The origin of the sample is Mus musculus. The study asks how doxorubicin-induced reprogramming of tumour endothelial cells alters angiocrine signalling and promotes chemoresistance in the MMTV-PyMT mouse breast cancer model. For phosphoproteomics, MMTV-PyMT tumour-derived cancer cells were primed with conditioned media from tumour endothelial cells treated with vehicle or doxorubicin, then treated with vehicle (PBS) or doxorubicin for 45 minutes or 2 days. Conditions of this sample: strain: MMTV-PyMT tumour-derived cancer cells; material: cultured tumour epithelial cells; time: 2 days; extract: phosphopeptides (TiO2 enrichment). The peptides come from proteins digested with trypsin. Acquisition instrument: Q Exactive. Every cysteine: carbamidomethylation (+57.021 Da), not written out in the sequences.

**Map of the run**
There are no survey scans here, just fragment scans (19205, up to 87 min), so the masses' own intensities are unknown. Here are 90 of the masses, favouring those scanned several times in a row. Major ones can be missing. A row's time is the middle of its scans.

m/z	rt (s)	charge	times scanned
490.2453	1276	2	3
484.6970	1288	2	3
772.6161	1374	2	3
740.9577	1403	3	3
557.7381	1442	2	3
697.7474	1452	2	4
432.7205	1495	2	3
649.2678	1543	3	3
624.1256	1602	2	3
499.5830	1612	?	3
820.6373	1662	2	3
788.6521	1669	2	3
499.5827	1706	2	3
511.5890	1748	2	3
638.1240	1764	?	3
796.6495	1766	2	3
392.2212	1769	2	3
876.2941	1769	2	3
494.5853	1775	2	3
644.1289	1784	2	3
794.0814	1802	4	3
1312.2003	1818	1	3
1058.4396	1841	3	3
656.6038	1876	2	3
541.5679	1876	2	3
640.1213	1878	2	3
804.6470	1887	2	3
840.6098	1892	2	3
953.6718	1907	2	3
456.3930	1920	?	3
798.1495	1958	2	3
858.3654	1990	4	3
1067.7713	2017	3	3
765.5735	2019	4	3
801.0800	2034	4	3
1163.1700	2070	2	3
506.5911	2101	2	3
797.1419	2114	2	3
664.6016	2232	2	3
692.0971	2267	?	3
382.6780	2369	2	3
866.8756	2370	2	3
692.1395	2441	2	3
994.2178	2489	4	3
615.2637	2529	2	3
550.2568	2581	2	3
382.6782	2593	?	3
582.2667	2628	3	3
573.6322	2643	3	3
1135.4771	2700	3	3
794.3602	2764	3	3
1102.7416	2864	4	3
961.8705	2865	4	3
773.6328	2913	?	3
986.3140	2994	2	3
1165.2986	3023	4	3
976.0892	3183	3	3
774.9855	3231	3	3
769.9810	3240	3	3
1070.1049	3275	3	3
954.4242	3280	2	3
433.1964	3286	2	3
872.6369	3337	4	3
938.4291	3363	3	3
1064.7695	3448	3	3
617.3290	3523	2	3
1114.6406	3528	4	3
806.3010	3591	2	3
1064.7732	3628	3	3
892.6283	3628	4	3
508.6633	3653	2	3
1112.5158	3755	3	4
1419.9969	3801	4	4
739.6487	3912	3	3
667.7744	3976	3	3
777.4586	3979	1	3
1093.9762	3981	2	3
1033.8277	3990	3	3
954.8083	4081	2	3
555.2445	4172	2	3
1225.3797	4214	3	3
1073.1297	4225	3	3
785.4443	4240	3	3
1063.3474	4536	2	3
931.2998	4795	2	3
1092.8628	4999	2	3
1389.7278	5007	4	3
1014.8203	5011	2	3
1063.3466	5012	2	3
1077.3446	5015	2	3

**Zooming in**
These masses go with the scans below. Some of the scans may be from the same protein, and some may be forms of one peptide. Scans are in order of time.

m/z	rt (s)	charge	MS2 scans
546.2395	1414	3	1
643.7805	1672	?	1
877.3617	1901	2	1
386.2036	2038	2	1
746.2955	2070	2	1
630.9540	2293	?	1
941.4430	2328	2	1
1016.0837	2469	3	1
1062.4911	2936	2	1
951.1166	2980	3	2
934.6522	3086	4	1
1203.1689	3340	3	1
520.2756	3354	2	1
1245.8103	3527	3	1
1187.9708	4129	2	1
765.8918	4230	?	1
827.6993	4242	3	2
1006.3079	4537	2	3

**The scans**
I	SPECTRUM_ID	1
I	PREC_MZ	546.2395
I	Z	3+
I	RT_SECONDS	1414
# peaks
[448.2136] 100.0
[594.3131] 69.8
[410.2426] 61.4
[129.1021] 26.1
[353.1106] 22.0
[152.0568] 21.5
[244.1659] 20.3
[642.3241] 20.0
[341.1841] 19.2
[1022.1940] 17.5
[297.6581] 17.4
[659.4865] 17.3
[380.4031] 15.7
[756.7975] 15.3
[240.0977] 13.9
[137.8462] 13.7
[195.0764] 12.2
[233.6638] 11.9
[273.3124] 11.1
Candidate peptides: {"KQQQEPTCEPS[Phospho]PK": "probable, 90%"}
Protein: High mobility group protein HMGI-C (Hmga2, P52927)
Peak assignments:
- 129.10: y1-H2O
- 244.17: y2
- 410.24: y4-H3PO4
- 642.32: b5

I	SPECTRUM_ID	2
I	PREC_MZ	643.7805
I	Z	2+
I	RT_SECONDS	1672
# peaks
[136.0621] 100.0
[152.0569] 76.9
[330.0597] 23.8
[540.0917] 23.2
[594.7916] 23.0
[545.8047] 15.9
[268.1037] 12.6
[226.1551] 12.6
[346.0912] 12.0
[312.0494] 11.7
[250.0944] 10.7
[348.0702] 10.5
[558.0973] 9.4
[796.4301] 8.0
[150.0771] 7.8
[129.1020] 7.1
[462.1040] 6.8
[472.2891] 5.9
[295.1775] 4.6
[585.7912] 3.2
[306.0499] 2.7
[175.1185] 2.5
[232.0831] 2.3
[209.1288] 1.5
Candidate peptides: {"KPS[Phospho]PSAS[Phospho]PTVR": "favoured, 65%", "KPS[Phospho]PS[Phospho]ASPTVR": "outside chance, 25%"}
Protein: MICAL-like protein 1 (Micall1, Q8BGT6)
Peak assignments for the first candidate:
- 175.12: y1
- 209.13: b2-NH3
- 226.16: b2
- 295.18: b3-H3PO4
- 472.29: y4
- 594.79: p-H3PO4^2
- 796.43: y8-H3PO4

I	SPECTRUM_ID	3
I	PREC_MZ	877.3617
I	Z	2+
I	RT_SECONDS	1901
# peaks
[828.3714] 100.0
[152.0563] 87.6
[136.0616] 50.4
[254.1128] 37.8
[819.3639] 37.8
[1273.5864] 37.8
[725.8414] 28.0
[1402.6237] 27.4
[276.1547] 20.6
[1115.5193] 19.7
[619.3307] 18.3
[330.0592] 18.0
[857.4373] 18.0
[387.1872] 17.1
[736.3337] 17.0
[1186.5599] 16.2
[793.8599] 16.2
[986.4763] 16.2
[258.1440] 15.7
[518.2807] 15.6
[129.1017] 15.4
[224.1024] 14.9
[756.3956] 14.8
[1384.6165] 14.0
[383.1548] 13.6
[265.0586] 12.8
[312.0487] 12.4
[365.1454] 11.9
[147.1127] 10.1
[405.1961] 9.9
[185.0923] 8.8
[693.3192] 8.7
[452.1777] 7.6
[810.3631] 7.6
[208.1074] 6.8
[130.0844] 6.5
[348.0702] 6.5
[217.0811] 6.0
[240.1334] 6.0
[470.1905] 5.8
Candidate peptides: {"SPS[Phospho]ESAEETHTLEEK": "favoured, 75%", "S[Phospho]PSESAEETHTLEEK": "outside chance, 20%"}
Protein: Ran-binding protein 3 (Ranbp3, Q9CT10)
Peak assignments for the first candidate:
- 129.10: y1-H2O
- 130.08: y1-NH3
- 147.11: y1
- 185.09: b2
- 217.08: int ES
- 254.11: b3-H3PO4
- 258.14: y2-H2O
- 265.06: int PS[Phospho]
- 276.15: y2
- 383.15: b4-H3PO4
- 387.19: y3-H2O
- 405.20: y3
- 470.19: b5-H3PO4
- 518.28: y4
- 619.33: y5
- 736.33: y13-H3PO4^2
- 756.40: y6
- 828.37: p-H3PO4^2
- 857.44: y7
- 986.48: y8
- 1115.52: y9
- 1186.56: y10
- 1273.59: y11
- 1384.62: y12-H2O
- 1402.62: y12

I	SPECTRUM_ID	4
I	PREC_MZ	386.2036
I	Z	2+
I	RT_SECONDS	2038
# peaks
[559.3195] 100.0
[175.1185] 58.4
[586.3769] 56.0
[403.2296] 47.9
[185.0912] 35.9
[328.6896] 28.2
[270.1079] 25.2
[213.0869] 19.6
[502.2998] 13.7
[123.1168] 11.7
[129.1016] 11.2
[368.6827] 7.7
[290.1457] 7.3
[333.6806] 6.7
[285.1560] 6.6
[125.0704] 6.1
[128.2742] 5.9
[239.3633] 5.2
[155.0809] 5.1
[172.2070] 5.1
Candidate peptides: {"DPGVLDR": "secure, 98%"}
Protein: Protein S100-A11 (S100a11, P50543)
Peak assignments:
- 155.08: int PG
- 175.12: y1
- 185.09: a2
- 213.09: b2
- 270.11: b3
- 290.15: y2
- 328.69: y6^2
- 403.23: y3
- 502.30: y4
- 559.32: y5

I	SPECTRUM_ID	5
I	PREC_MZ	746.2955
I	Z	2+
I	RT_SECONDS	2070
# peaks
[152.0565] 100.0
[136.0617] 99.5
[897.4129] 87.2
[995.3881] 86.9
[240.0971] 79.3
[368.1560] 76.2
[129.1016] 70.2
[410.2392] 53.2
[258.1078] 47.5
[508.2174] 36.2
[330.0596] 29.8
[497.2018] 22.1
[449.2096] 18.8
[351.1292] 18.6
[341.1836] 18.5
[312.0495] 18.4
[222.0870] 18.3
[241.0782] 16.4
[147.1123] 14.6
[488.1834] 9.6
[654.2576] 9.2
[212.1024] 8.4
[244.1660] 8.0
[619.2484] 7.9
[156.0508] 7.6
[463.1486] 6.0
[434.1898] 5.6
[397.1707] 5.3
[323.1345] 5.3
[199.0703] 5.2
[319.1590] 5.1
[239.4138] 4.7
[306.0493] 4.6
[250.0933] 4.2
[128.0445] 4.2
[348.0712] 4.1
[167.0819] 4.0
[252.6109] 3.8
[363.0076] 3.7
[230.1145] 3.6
Candidate peptides: {"[Gln->pyro-Glu]-QQQEPTCEPS[Phospho]PK": "secure, 99%"}
Protein: High mobility group protein HMGI-C (Hmga2, P52927)
Peak assignments:
- 129.10: y1-H2O
- 147.11: y1
- 212.10: a2
- 222.09: b2-H2O
- 230.11: int QE-CO
- 240.10: b2
- 244.17: y2
- 258.11: int QE
- 351.13: b3-NH3
- 368.16: b3
- 410.24: y4-H3PO4
- 449.21: y8-H3PO4^2
- 488.18: int EPTC
- 497.20: b4
- 508.22: y4
- 619.25: y5-H2O
- 897.41: y8-H3PO4
- 995.39: y8

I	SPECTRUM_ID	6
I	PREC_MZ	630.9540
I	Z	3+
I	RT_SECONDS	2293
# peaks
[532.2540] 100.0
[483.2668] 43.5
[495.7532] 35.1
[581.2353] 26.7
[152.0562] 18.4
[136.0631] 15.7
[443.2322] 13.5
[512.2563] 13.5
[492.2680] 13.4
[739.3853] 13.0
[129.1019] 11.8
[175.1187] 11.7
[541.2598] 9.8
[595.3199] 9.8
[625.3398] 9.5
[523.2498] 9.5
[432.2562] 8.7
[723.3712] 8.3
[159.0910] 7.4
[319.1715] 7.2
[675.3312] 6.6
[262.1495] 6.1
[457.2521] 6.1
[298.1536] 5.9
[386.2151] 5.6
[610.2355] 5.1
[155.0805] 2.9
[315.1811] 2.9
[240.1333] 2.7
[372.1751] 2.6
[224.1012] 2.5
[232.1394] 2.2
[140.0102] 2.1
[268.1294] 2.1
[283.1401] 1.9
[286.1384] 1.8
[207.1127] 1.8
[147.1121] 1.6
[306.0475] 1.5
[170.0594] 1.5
Candidate peptides: {"WKEPGSSGPQNLS[Phospho]GPGGR": "secure, 99%"}
Protein: Nonsense-mediated mRNA decay factor SMG9 (Smg9, Q9DB90)
Peak assignments:
- 159.09: immonium W
- 175.12: y1
- 232.14: y2
- 283.14: int GPQ
- 298.15: b2-NH3
- 315.18: b2
- 386.22: y4
- 443.23: y5
- 512.26: y6-H3PO4
- 610.24: y6
- 625.34: y7-H3PO4
- 675.33: y15-H3PO4^2
- 739.39: y8-H3PO4

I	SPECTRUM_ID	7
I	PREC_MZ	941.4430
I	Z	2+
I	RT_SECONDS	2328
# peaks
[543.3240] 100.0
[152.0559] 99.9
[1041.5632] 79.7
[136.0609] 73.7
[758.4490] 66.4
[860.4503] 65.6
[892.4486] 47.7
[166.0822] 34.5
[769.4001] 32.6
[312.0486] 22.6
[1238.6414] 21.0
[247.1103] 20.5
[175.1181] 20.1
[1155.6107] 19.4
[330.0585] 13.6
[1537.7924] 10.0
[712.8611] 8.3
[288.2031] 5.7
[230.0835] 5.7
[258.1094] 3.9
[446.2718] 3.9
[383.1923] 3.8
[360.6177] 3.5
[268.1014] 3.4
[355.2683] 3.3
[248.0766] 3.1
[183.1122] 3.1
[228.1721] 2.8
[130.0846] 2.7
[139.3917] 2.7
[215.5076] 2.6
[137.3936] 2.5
Candidate peptides: {"VM[Oxidation]LGET[Phospho]NPADSKPGTIR": "secure, 99%"}
Protein: Nucleoside diphosphate kinase A (Nme1, P15532) (or a close relative)
Peak assignments:
- 175.12: y1
- 183.11: b2-CH4SO
- 247.11: b2
- 288.20: y2
- 446.27: y4
- 543.32: y5
- 712.86: y14-H3PO4^2
- 758.45: y7
- 769.40: y15-H3PO4^2
- 892.45: p-H3PO4^2
- 1041.56: y10
- 1155.61: y11
- 1238.64: y12-H3PO4
- 1537.79: y15-H3PO4

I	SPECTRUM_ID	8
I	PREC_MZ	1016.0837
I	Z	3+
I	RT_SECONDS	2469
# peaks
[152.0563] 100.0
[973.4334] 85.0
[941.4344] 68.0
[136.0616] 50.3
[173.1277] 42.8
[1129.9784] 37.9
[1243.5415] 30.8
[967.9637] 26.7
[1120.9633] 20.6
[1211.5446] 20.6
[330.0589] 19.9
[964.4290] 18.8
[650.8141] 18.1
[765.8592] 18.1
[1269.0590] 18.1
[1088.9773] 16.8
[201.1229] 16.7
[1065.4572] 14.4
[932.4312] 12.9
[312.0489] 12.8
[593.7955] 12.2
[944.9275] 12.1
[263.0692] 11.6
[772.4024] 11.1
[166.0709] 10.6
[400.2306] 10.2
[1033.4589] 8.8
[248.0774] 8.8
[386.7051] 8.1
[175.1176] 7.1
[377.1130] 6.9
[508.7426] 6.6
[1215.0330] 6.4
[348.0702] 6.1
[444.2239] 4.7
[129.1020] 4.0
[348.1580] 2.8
Candidate peptides: {"TVM[Oxidation]DGGLES[Phospho]DGPNM[Oxidation]TENGLEDESRPQR": "secure, 99%"}
Protein: FMR1 autosomal homolog 2 (Fxr2, A0A991EKZ2)
Peak assignments:
- 173.13: a2
- 175.12: y1
- 201.12: b2
- 263.07: int M[Oxidation]D
- 348.16: b3
- 377.11: int M[Oxidation]DGG
- 386.71: y6^2
- 400.23: y3
- 444.22: y7^2
- 508.74: y8^2
- 593.80: y10^2
- 650.81: y11^2
- 765.86: y13^2
- 772.40: y6
- 941.43: y17-CH4SO^2
- 944.93: y16^2
- 964.43: y17-H2O^2
- 973.43: y17^2
- 1065.46: y19-H3PO4^2
- 1129.98: y20-H3PO4^2
- 1215.03: y22-H3PO4^2
- 1243.54: y23-H3PO4^2

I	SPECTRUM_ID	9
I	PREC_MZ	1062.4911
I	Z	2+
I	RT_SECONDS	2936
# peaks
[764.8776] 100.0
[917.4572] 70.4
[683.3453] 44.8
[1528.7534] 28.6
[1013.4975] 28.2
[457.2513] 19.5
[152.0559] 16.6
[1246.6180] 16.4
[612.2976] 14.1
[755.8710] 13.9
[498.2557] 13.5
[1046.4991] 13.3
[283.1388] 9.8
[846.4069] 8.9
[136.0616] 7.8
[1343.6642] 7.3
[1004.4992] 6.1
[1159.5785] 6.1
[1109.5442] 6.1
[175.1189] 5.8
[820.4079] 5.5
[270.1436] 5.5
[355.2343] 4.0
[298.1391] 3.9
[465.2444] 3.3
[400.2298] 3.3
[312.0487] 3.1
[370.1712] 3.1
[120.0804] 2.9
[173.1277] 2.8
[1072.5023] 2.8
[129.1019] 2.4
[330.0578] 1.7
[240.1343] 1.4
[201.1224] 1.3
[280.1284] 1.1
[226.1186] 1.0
Candidate peptides: {"SLS[Phospho]LDPGQSLEPHPEGPQR": "probable, 90%", "S[Phospho]LSLDPGQSLEPHPEGPQR": "outside chance, 5%"}
Protein: FYVE, RhoGEF and PH domain-containing protein 1 (Fgd1, P52734)
Peak assignments for the first candidate:
- 173.13: a2
- 175.12: y1
- 201.12: b2
- 226.12: int PQ
- 270.14: b3-H3PO4
- 283.14: int PGQ
- 370.17: int PGQS
- 400.23: y3
- 457.25: y4
- 498.26: b5-H3PO4
- 612.30: int PGQSLE
- 683.35: y6
- 755.87: y14-H2O^2
- 764.88: y14^2
- 820.41: y7
- 917.46: y8
- 1013.50: p-H3PO4^2
- 1046.50: y9
- 1109.54: b11-H3PO4
- 1159.58: y10
- 1246.62: y11
- 1343.66: b13-H3PO4
- 1528.75: y14

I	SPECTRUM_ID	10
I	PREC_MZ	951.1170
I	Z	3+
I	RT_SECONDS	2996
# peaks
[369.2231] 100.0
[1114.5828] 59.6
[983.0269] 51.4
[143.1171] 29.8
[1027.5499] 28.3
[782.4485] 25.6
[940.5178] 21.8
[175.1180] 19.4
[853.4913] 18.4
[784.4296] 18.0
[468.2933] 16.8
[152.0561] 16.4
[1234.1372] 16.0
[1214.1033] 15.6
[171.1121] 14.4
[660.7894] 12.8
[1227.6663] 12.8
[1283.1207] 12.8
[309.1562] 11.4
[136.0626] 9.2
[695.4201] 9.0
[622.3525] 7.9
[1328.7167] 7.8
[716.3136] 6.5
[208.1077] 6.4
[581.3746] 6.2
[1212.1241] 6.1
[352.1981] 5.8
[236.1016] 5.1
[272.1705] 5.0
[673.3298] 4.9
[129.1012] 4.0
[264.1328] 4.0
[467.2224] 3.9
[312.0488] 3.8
Candidate peptides: {"AVSS[Phospho]PPTS[Phospho]PRPGSAATISSSASNIVPPR": "favoured, 80%", "AVS[Phospho]SPPTS[Phospho]PRPGSAATISSSASNIVPPR": "outside chance, 15%"}
Protein: Signal recognition particle subunit SRP72 (Srp72, F8VQC1)
Peak assignments for the first candidate:
- 143.12: a2
- 171.11: b2
- 175.12: y1
- 272.17: y2
- 352.20: y3-NH3
- 369.22: y3
- 468.29: y4
- 581.37: y5
- 695.42: y6
- 716.31: int PPTS[Phospho]PR
- 782.45: y7
- 853.49: y8
- 940.52: y9
- 983.03: y20^2
- 1027.55: y10
- 1114.58: y11
- 1214.10: y24^2
- 1227.67: y12
- 1328.72: y13

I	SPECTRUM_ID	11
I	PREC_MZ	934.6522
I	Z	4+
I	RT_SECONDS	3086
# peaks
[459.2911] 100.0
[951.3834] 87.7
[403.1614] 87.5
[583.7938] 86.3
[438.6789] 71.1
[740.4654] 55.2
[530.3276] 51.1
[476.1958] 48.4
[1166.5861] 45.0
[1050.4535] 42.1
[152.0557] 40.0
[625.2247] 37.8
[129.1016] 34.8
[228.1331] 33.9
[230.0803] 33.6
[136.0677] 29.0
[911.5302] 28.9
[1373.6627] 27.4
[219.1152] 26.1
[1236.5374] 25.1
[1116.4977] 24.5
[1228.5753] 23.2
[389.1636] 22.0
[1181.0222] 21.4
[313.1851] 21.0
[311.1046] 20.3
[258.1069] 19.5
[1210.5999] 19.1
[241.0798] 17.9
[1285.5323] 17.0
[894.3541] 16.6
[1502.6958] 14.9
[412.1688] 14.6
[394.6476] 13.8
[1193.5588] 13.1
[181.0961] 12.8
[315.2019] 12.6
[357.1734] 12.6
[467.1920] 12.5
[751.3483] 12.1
Candidate peptides: {"YM[Oxidation]AENPTAGVVQEEEEDNLEYDS[Phospho]DGNPIAPSKK": "probable, 90%"}
Protein: ATP-dependent RNA helicase DDX42 (Ddx42, Q810A7)
Peak assignments:
- 129.10: y1-H2O
- 228.13: int VQ
- 258.11: int QE
- 311.10: b2
- 313.19: int PSK
- 357.17: int VQE
- 459.29: y4
- 530.33: y5
- 625.22: b5
- 740.47: y7
- 894.35: b8
- 911.53: y9
- 951.38: b9
- 1050.45: b10
- 1116.50: y20-H3PO4^2
- 1181.02: y21-H3PO4^2
- 1193.56: y11
- 1210.60: y12-H3PO4
- 1285.53: y22-NH3^2
- 1373.66: y13-H3PO4
- 1502.70: y14-H3PO4

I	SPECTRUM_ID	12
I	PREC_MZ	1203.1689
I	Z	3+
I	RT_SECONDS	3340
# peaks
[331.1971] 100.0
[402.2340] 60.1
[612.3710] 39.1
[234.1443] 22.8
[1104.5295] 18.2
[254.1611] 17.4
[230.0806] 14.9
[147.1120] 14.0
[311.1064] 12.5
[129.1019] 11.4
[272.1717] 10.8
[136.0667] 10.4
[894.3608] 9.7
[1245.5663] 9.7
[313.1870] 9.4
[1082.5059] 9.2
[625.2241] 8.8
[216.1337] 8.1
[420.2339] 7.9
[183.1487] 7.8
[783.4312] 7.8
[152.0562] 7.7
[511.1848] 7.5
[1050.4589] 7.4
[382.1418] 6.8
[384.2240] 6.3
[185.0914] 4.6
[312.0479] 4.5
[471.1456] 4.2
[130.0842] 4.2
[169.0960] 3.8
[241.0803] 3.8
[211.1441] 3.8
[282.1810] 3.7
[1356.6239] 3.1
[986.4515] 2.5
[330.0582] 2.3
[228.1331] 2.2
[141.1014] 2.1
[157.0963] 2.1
Against scan 11, the neutral mass is about 128.09 Da lighter. The peaks in common include that scan's b2, b5, b8 and b10. Shifted by that mass: that scan's y4 to 331.20 (y3 here), y5 to 402.23 (y4 here), y7 to 612.37 (y6 here), y9 to 783.43 (y8 here).
Candidate peptides: {"YM[Oxidation]AENPTAGVVQEEEEDNLEYDS[Phospho]DGNPIAPSK": "probable, 90%"}
Protein: ATP-dependent RNA helicase DDX42 (Ddx42, Q810A7)
Peak assignments:
- 129.10: y1-H2O
- 130.08: y1-NH3
- 141.10: int AP-CO
- 147.11: y1
- 157.10: y3-H2O^2
- 169.10: int AP
- 183.15: int PI-CO
- 185.09: int PS
- 211.14: int PI
- 216.13: y2-H2O
- 228.13: int VQ
- 234.14: y2
- 282.18: int PIA
- 311.11: b2
- 313.19: y3-H2O
- 331.20: y3
- 382.14: b3
- 384.22: y4-H2O
- 402.23: y4
- 511.18: b4
- 612.37: y6
- 625.22: b5
- 783.43: y8
- 894.36: b8
- 986.45: b10-CH4SO
- 1050.46: b10
- 1082.51: y11-H3PO4
- 1245.57: y12-H3PO4

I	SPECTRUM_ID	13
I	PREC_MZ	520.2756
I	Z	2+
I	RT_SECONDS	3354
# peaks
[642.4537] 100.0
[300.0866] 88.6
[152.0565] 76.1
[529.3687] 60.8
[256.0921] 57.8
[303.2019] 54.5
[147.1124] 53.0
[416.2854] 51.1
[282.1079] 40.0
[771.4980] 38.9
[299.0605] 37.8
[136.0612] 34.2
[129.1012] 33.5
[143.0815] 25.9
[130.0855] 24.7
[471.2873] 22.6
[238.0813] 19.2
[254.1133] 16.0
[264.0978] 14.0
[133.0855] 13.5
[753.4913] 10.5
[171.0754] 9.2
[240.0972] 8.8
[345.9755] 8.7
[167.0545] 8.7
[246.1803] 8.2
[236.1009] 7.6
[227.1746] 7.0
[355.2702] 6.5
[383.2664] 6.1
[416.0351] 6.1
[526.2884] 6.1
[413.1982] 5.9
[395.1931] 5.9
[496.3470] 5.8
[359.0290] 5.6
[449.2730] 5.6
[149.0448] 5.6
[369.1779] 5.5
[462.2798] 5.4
Candidate peptides: {"S[Phospho]TELLLGVK": "probable, 90%", "ST[Phospho]ELLLGVK": "outside chance, 10%"}
Protein: Rapamycin-insensitive companion of mTOR (Rictor, Q6QI06)
Peak assignments for the first candidate:
- 129.10: y1-H2O
- 130.09: y1-NH3
- 147.11: y1
- 171.08: b2-H3PO4
- 227.17: int LL
- 246.18: y2
- 303.20: y3
- 383.27: int LLGV
- 413.20: b4-H3PO4
- 416.29: y4
- 471.29: p-H3PO4^2
- 526.29: b5-H3PO4
- 529.37: y5
- 642.45: y6
- 753.49: y7-H2O
- 771.50: y7

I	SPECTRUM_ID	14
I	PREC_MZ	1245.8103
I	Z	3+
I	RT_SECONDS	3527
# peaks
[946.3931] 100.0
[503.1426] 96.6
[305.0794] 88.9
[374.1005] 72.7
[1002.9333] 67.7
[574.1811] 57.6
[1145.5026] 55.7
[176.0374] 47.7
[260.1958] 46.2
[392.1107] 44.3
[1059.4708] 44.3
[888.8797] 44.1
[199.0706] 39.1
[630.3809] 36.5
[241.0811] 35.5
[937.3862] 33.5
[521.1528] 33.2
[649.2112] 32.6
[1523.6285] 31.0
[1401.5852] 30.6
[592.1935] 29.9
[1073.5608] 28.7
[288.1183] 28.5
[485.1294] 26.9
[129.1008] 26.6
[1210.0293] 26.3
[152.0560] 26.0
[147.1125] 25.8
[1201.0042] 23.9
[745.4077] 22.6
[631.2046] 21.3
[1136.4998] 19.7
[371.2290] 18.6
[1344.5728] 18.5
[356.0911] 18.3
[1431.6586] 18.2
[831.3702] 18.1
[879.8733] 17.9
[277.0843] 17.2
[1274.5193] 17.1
Candidate peptides: none found

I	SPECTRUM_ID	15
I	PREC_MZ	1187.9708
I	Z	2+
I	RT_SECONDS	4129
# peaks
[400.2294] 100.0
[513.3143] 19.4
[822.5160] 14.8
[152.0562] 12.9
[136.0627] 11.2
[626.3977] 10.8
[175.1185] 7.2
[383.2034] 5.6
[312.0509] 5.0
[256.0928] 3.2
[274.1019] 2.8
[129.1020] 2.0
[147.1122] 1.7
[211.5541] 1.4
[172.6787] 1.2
Candidate peptides: {"DSALQDT[Phospho]DDS[Phospho]DDDPVLIPGAR": "favoured, 70%", "DS[Phospho]ALQDTDDS[Phospho]DDDPVLIPGAR": "outside chance, 15%"}
Protein: DDB1- and CUL4-associated factor 6 (Dcaf6, Q9DC22)
Peak assignments for the first candidate:
- 175.12: y1
- 256.09: b3-H2O
- 274.10: b3
- 383.20: y4-NH3
- 400.23: y4
- 513.31: y5
- 626.40: y6
- 822.52: y8

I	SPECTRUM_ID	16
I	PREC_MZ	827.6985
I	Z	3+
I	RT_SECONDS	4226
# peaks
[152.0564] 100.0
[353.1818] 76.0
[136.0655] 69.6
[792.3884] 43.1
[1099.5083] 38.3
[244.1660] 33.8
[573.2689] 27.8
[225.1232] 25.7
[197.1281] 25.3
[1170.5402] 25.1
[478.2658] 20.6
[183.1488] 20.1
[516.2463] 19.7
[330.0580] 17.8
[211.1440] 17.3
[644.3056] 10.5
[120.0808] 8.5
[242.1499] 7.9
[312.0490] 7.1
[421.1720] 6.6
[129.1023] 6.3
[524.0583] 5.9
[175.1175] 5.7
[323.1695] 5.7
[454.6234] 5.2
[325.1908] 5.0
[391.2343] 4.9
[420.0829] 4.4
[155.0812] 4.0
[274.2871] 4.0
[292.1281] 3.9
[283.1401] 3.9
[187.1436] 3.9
Candidate peptides: {"[Acetyl]-S[Phospho]LQYGAEETPLAGSYGAADSFPK": "secure, 99%"}
Protein: Ras-related GTP-binding protein C (Rragc, Q99K70)
Peak assignments:
- 120.08: immonium F
- 129.10: y1-H2O
- 183.15: int PL-CO
- 211.14: int PL
- 225.12: b2-H3PO4
- 242.15: int LQ
- 244.17: y2
- 292.13: int QY
- 353.18: b3-H3PO4
- 391.23: y3
- 421.17: int YGAE
- 478.27: y4
- 516.25: b4-H3PO4
- 573.27: b5-H3PO4
- 644.31: b6-H3PO4
- 792.39: y8
- 1099.51: y11
- 1170.54: y12

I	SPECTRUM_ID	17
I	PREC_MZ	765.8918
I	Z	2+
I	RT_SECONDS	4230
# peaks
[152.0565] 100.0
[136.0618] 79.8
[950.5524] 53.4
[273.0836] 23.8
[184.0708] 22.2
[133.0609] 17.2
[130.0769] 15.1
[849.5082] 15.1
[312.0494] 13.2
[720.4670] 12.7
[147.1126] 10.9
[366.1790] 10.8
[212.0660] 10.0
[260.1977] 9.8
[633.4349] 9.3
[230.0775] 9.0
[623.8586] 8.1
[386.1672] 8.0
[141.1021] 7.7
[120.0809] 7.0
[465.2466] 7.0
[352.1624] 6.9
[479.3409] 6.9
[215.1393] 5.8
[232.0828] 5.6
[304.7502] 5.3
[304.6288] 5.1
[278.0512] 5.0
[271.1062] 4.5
Candidate peptides: {"VSS[Phospho]GGLTESLFILK": "favoured, 75%", "VS[Phospho]SGGLTESLFILK": "outside chance, 20%"}
Protein: DENN domain-containing protein 1B (Dennd1b, Q3U1T9)
Peak assignments for the first candidate:
- 120.08: immonium F
- 147.11: y1
- 260.20: y2
- 623.86: y12-H3PO4^2
- 633.43: y5
- 720.47: y6
- 849.51: y7
- 950.55: y8

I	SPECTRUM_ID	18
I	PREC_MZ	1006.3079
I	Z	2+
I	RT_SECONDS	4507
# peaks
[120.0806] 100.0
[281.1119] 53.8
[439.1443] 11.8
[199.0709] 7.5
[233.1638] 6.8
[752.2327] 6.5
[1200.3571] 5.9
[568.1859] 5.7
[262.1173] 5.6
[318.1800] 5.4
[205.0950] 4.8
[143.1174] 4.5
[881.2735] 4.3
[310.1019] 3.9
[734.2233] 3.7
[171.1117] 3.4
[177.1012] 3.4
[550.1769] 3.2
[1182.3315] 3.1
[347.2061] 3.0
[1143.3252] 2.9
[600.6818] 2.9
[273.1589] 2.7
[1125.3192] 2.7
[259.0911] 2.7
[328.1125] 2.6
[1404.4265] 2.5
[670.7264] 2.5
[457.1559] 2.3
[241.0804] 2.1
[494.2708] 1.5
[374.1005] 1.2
Candidate peptides: no peptide assigned

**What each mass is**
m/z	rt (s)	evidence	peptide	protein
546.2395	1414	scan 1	KQQQEPTCEPS[Phospho]PK	Hmga2
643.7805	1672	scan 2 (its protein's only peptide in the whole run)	KPS[Phospho]PSAS[Phospho]PTVR (site uncertain)	Micall1 (rests on one peptide)
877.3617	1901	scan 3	SPS[Phospho]ESAEETHTLEEK (site uncertain)	Ranbp3
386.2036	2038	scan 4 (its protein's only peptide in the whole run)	DPGVLDR	S100a11 (rests on one peptide)
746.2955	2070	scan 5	[Gln->pyro-Glu]-QQQEPTCEPS[Phospho]PK	Hmga2
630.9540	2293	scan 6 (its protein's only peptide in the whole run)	WKEPGSSGPQNLS[Phospho]GPGGR	Smg9 (rests on one peptide)
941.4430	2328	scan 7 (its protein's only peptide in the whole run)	VM[Oxidation]LGET[Phospho]NPADSKPGTIR	Nme1 (or a close relative) (rests on one peptide)
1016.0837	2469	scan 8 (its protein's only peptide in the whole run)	TVM[Oxidation]DGGLES[Phospho]DGPNM[Oxidation]TENGLEDESRPQR	Fxr2 (rests on one peptide)
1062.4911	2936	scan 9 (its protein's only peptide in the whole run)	SLS[Phospho]LDPGQSLEPHPEGPQR (site uncertain)	Fgd1 (rests on one peptide)
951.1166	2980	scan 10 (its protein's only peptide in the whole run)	AVSS[Phospho]PPTS[Phospho]PRPGSAATISSSASNIVPPR (site uncertain)	Srp72 (rests on one peptide)
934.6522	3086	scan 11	YM[Oxidation]AENPTAGVVQEEEEDNLEYDS[Phospho]DGNPIAPSKK	Ddx42
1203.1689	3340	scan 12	YM[Oxidation]AENPTAGVVQEEEEDNLEYDS[Phospho]DGNPIAPSK	Ddx42
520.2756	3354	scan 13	S[Phospho]TELLLGVK (site uncertain)	Rictor
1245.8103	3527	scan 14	unlabelled	-
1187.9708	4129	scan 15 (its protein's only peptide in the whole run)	DSALQDT[Phospho]DDS[Phospho]DDDPVLIPGAR (site uncertain)	Dcaf6 (rests on one peptide)
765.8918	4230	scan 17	VSS[Phospho]GGLTESLFILK (site uncertain)	Dennd1b
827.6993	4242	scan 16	[Acetyl]-S[Phospho]LQYGAEETPLAGSYGAADSFPK	Rragc
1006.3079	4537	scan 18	unlabelled	-

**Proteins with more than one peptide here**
- Scans 1 and 5: 2 peptides of High mobility group protein HMGI-C (Hmga2, P52927). These scans cover residues 34-46 of its 108 residues.
- Scans 11 and 12: 2 peptides of ATP-dependent RNA helicase DDX42 (Ddx42, Q810A7). These scans cover residues 163-195 of its 929 residues.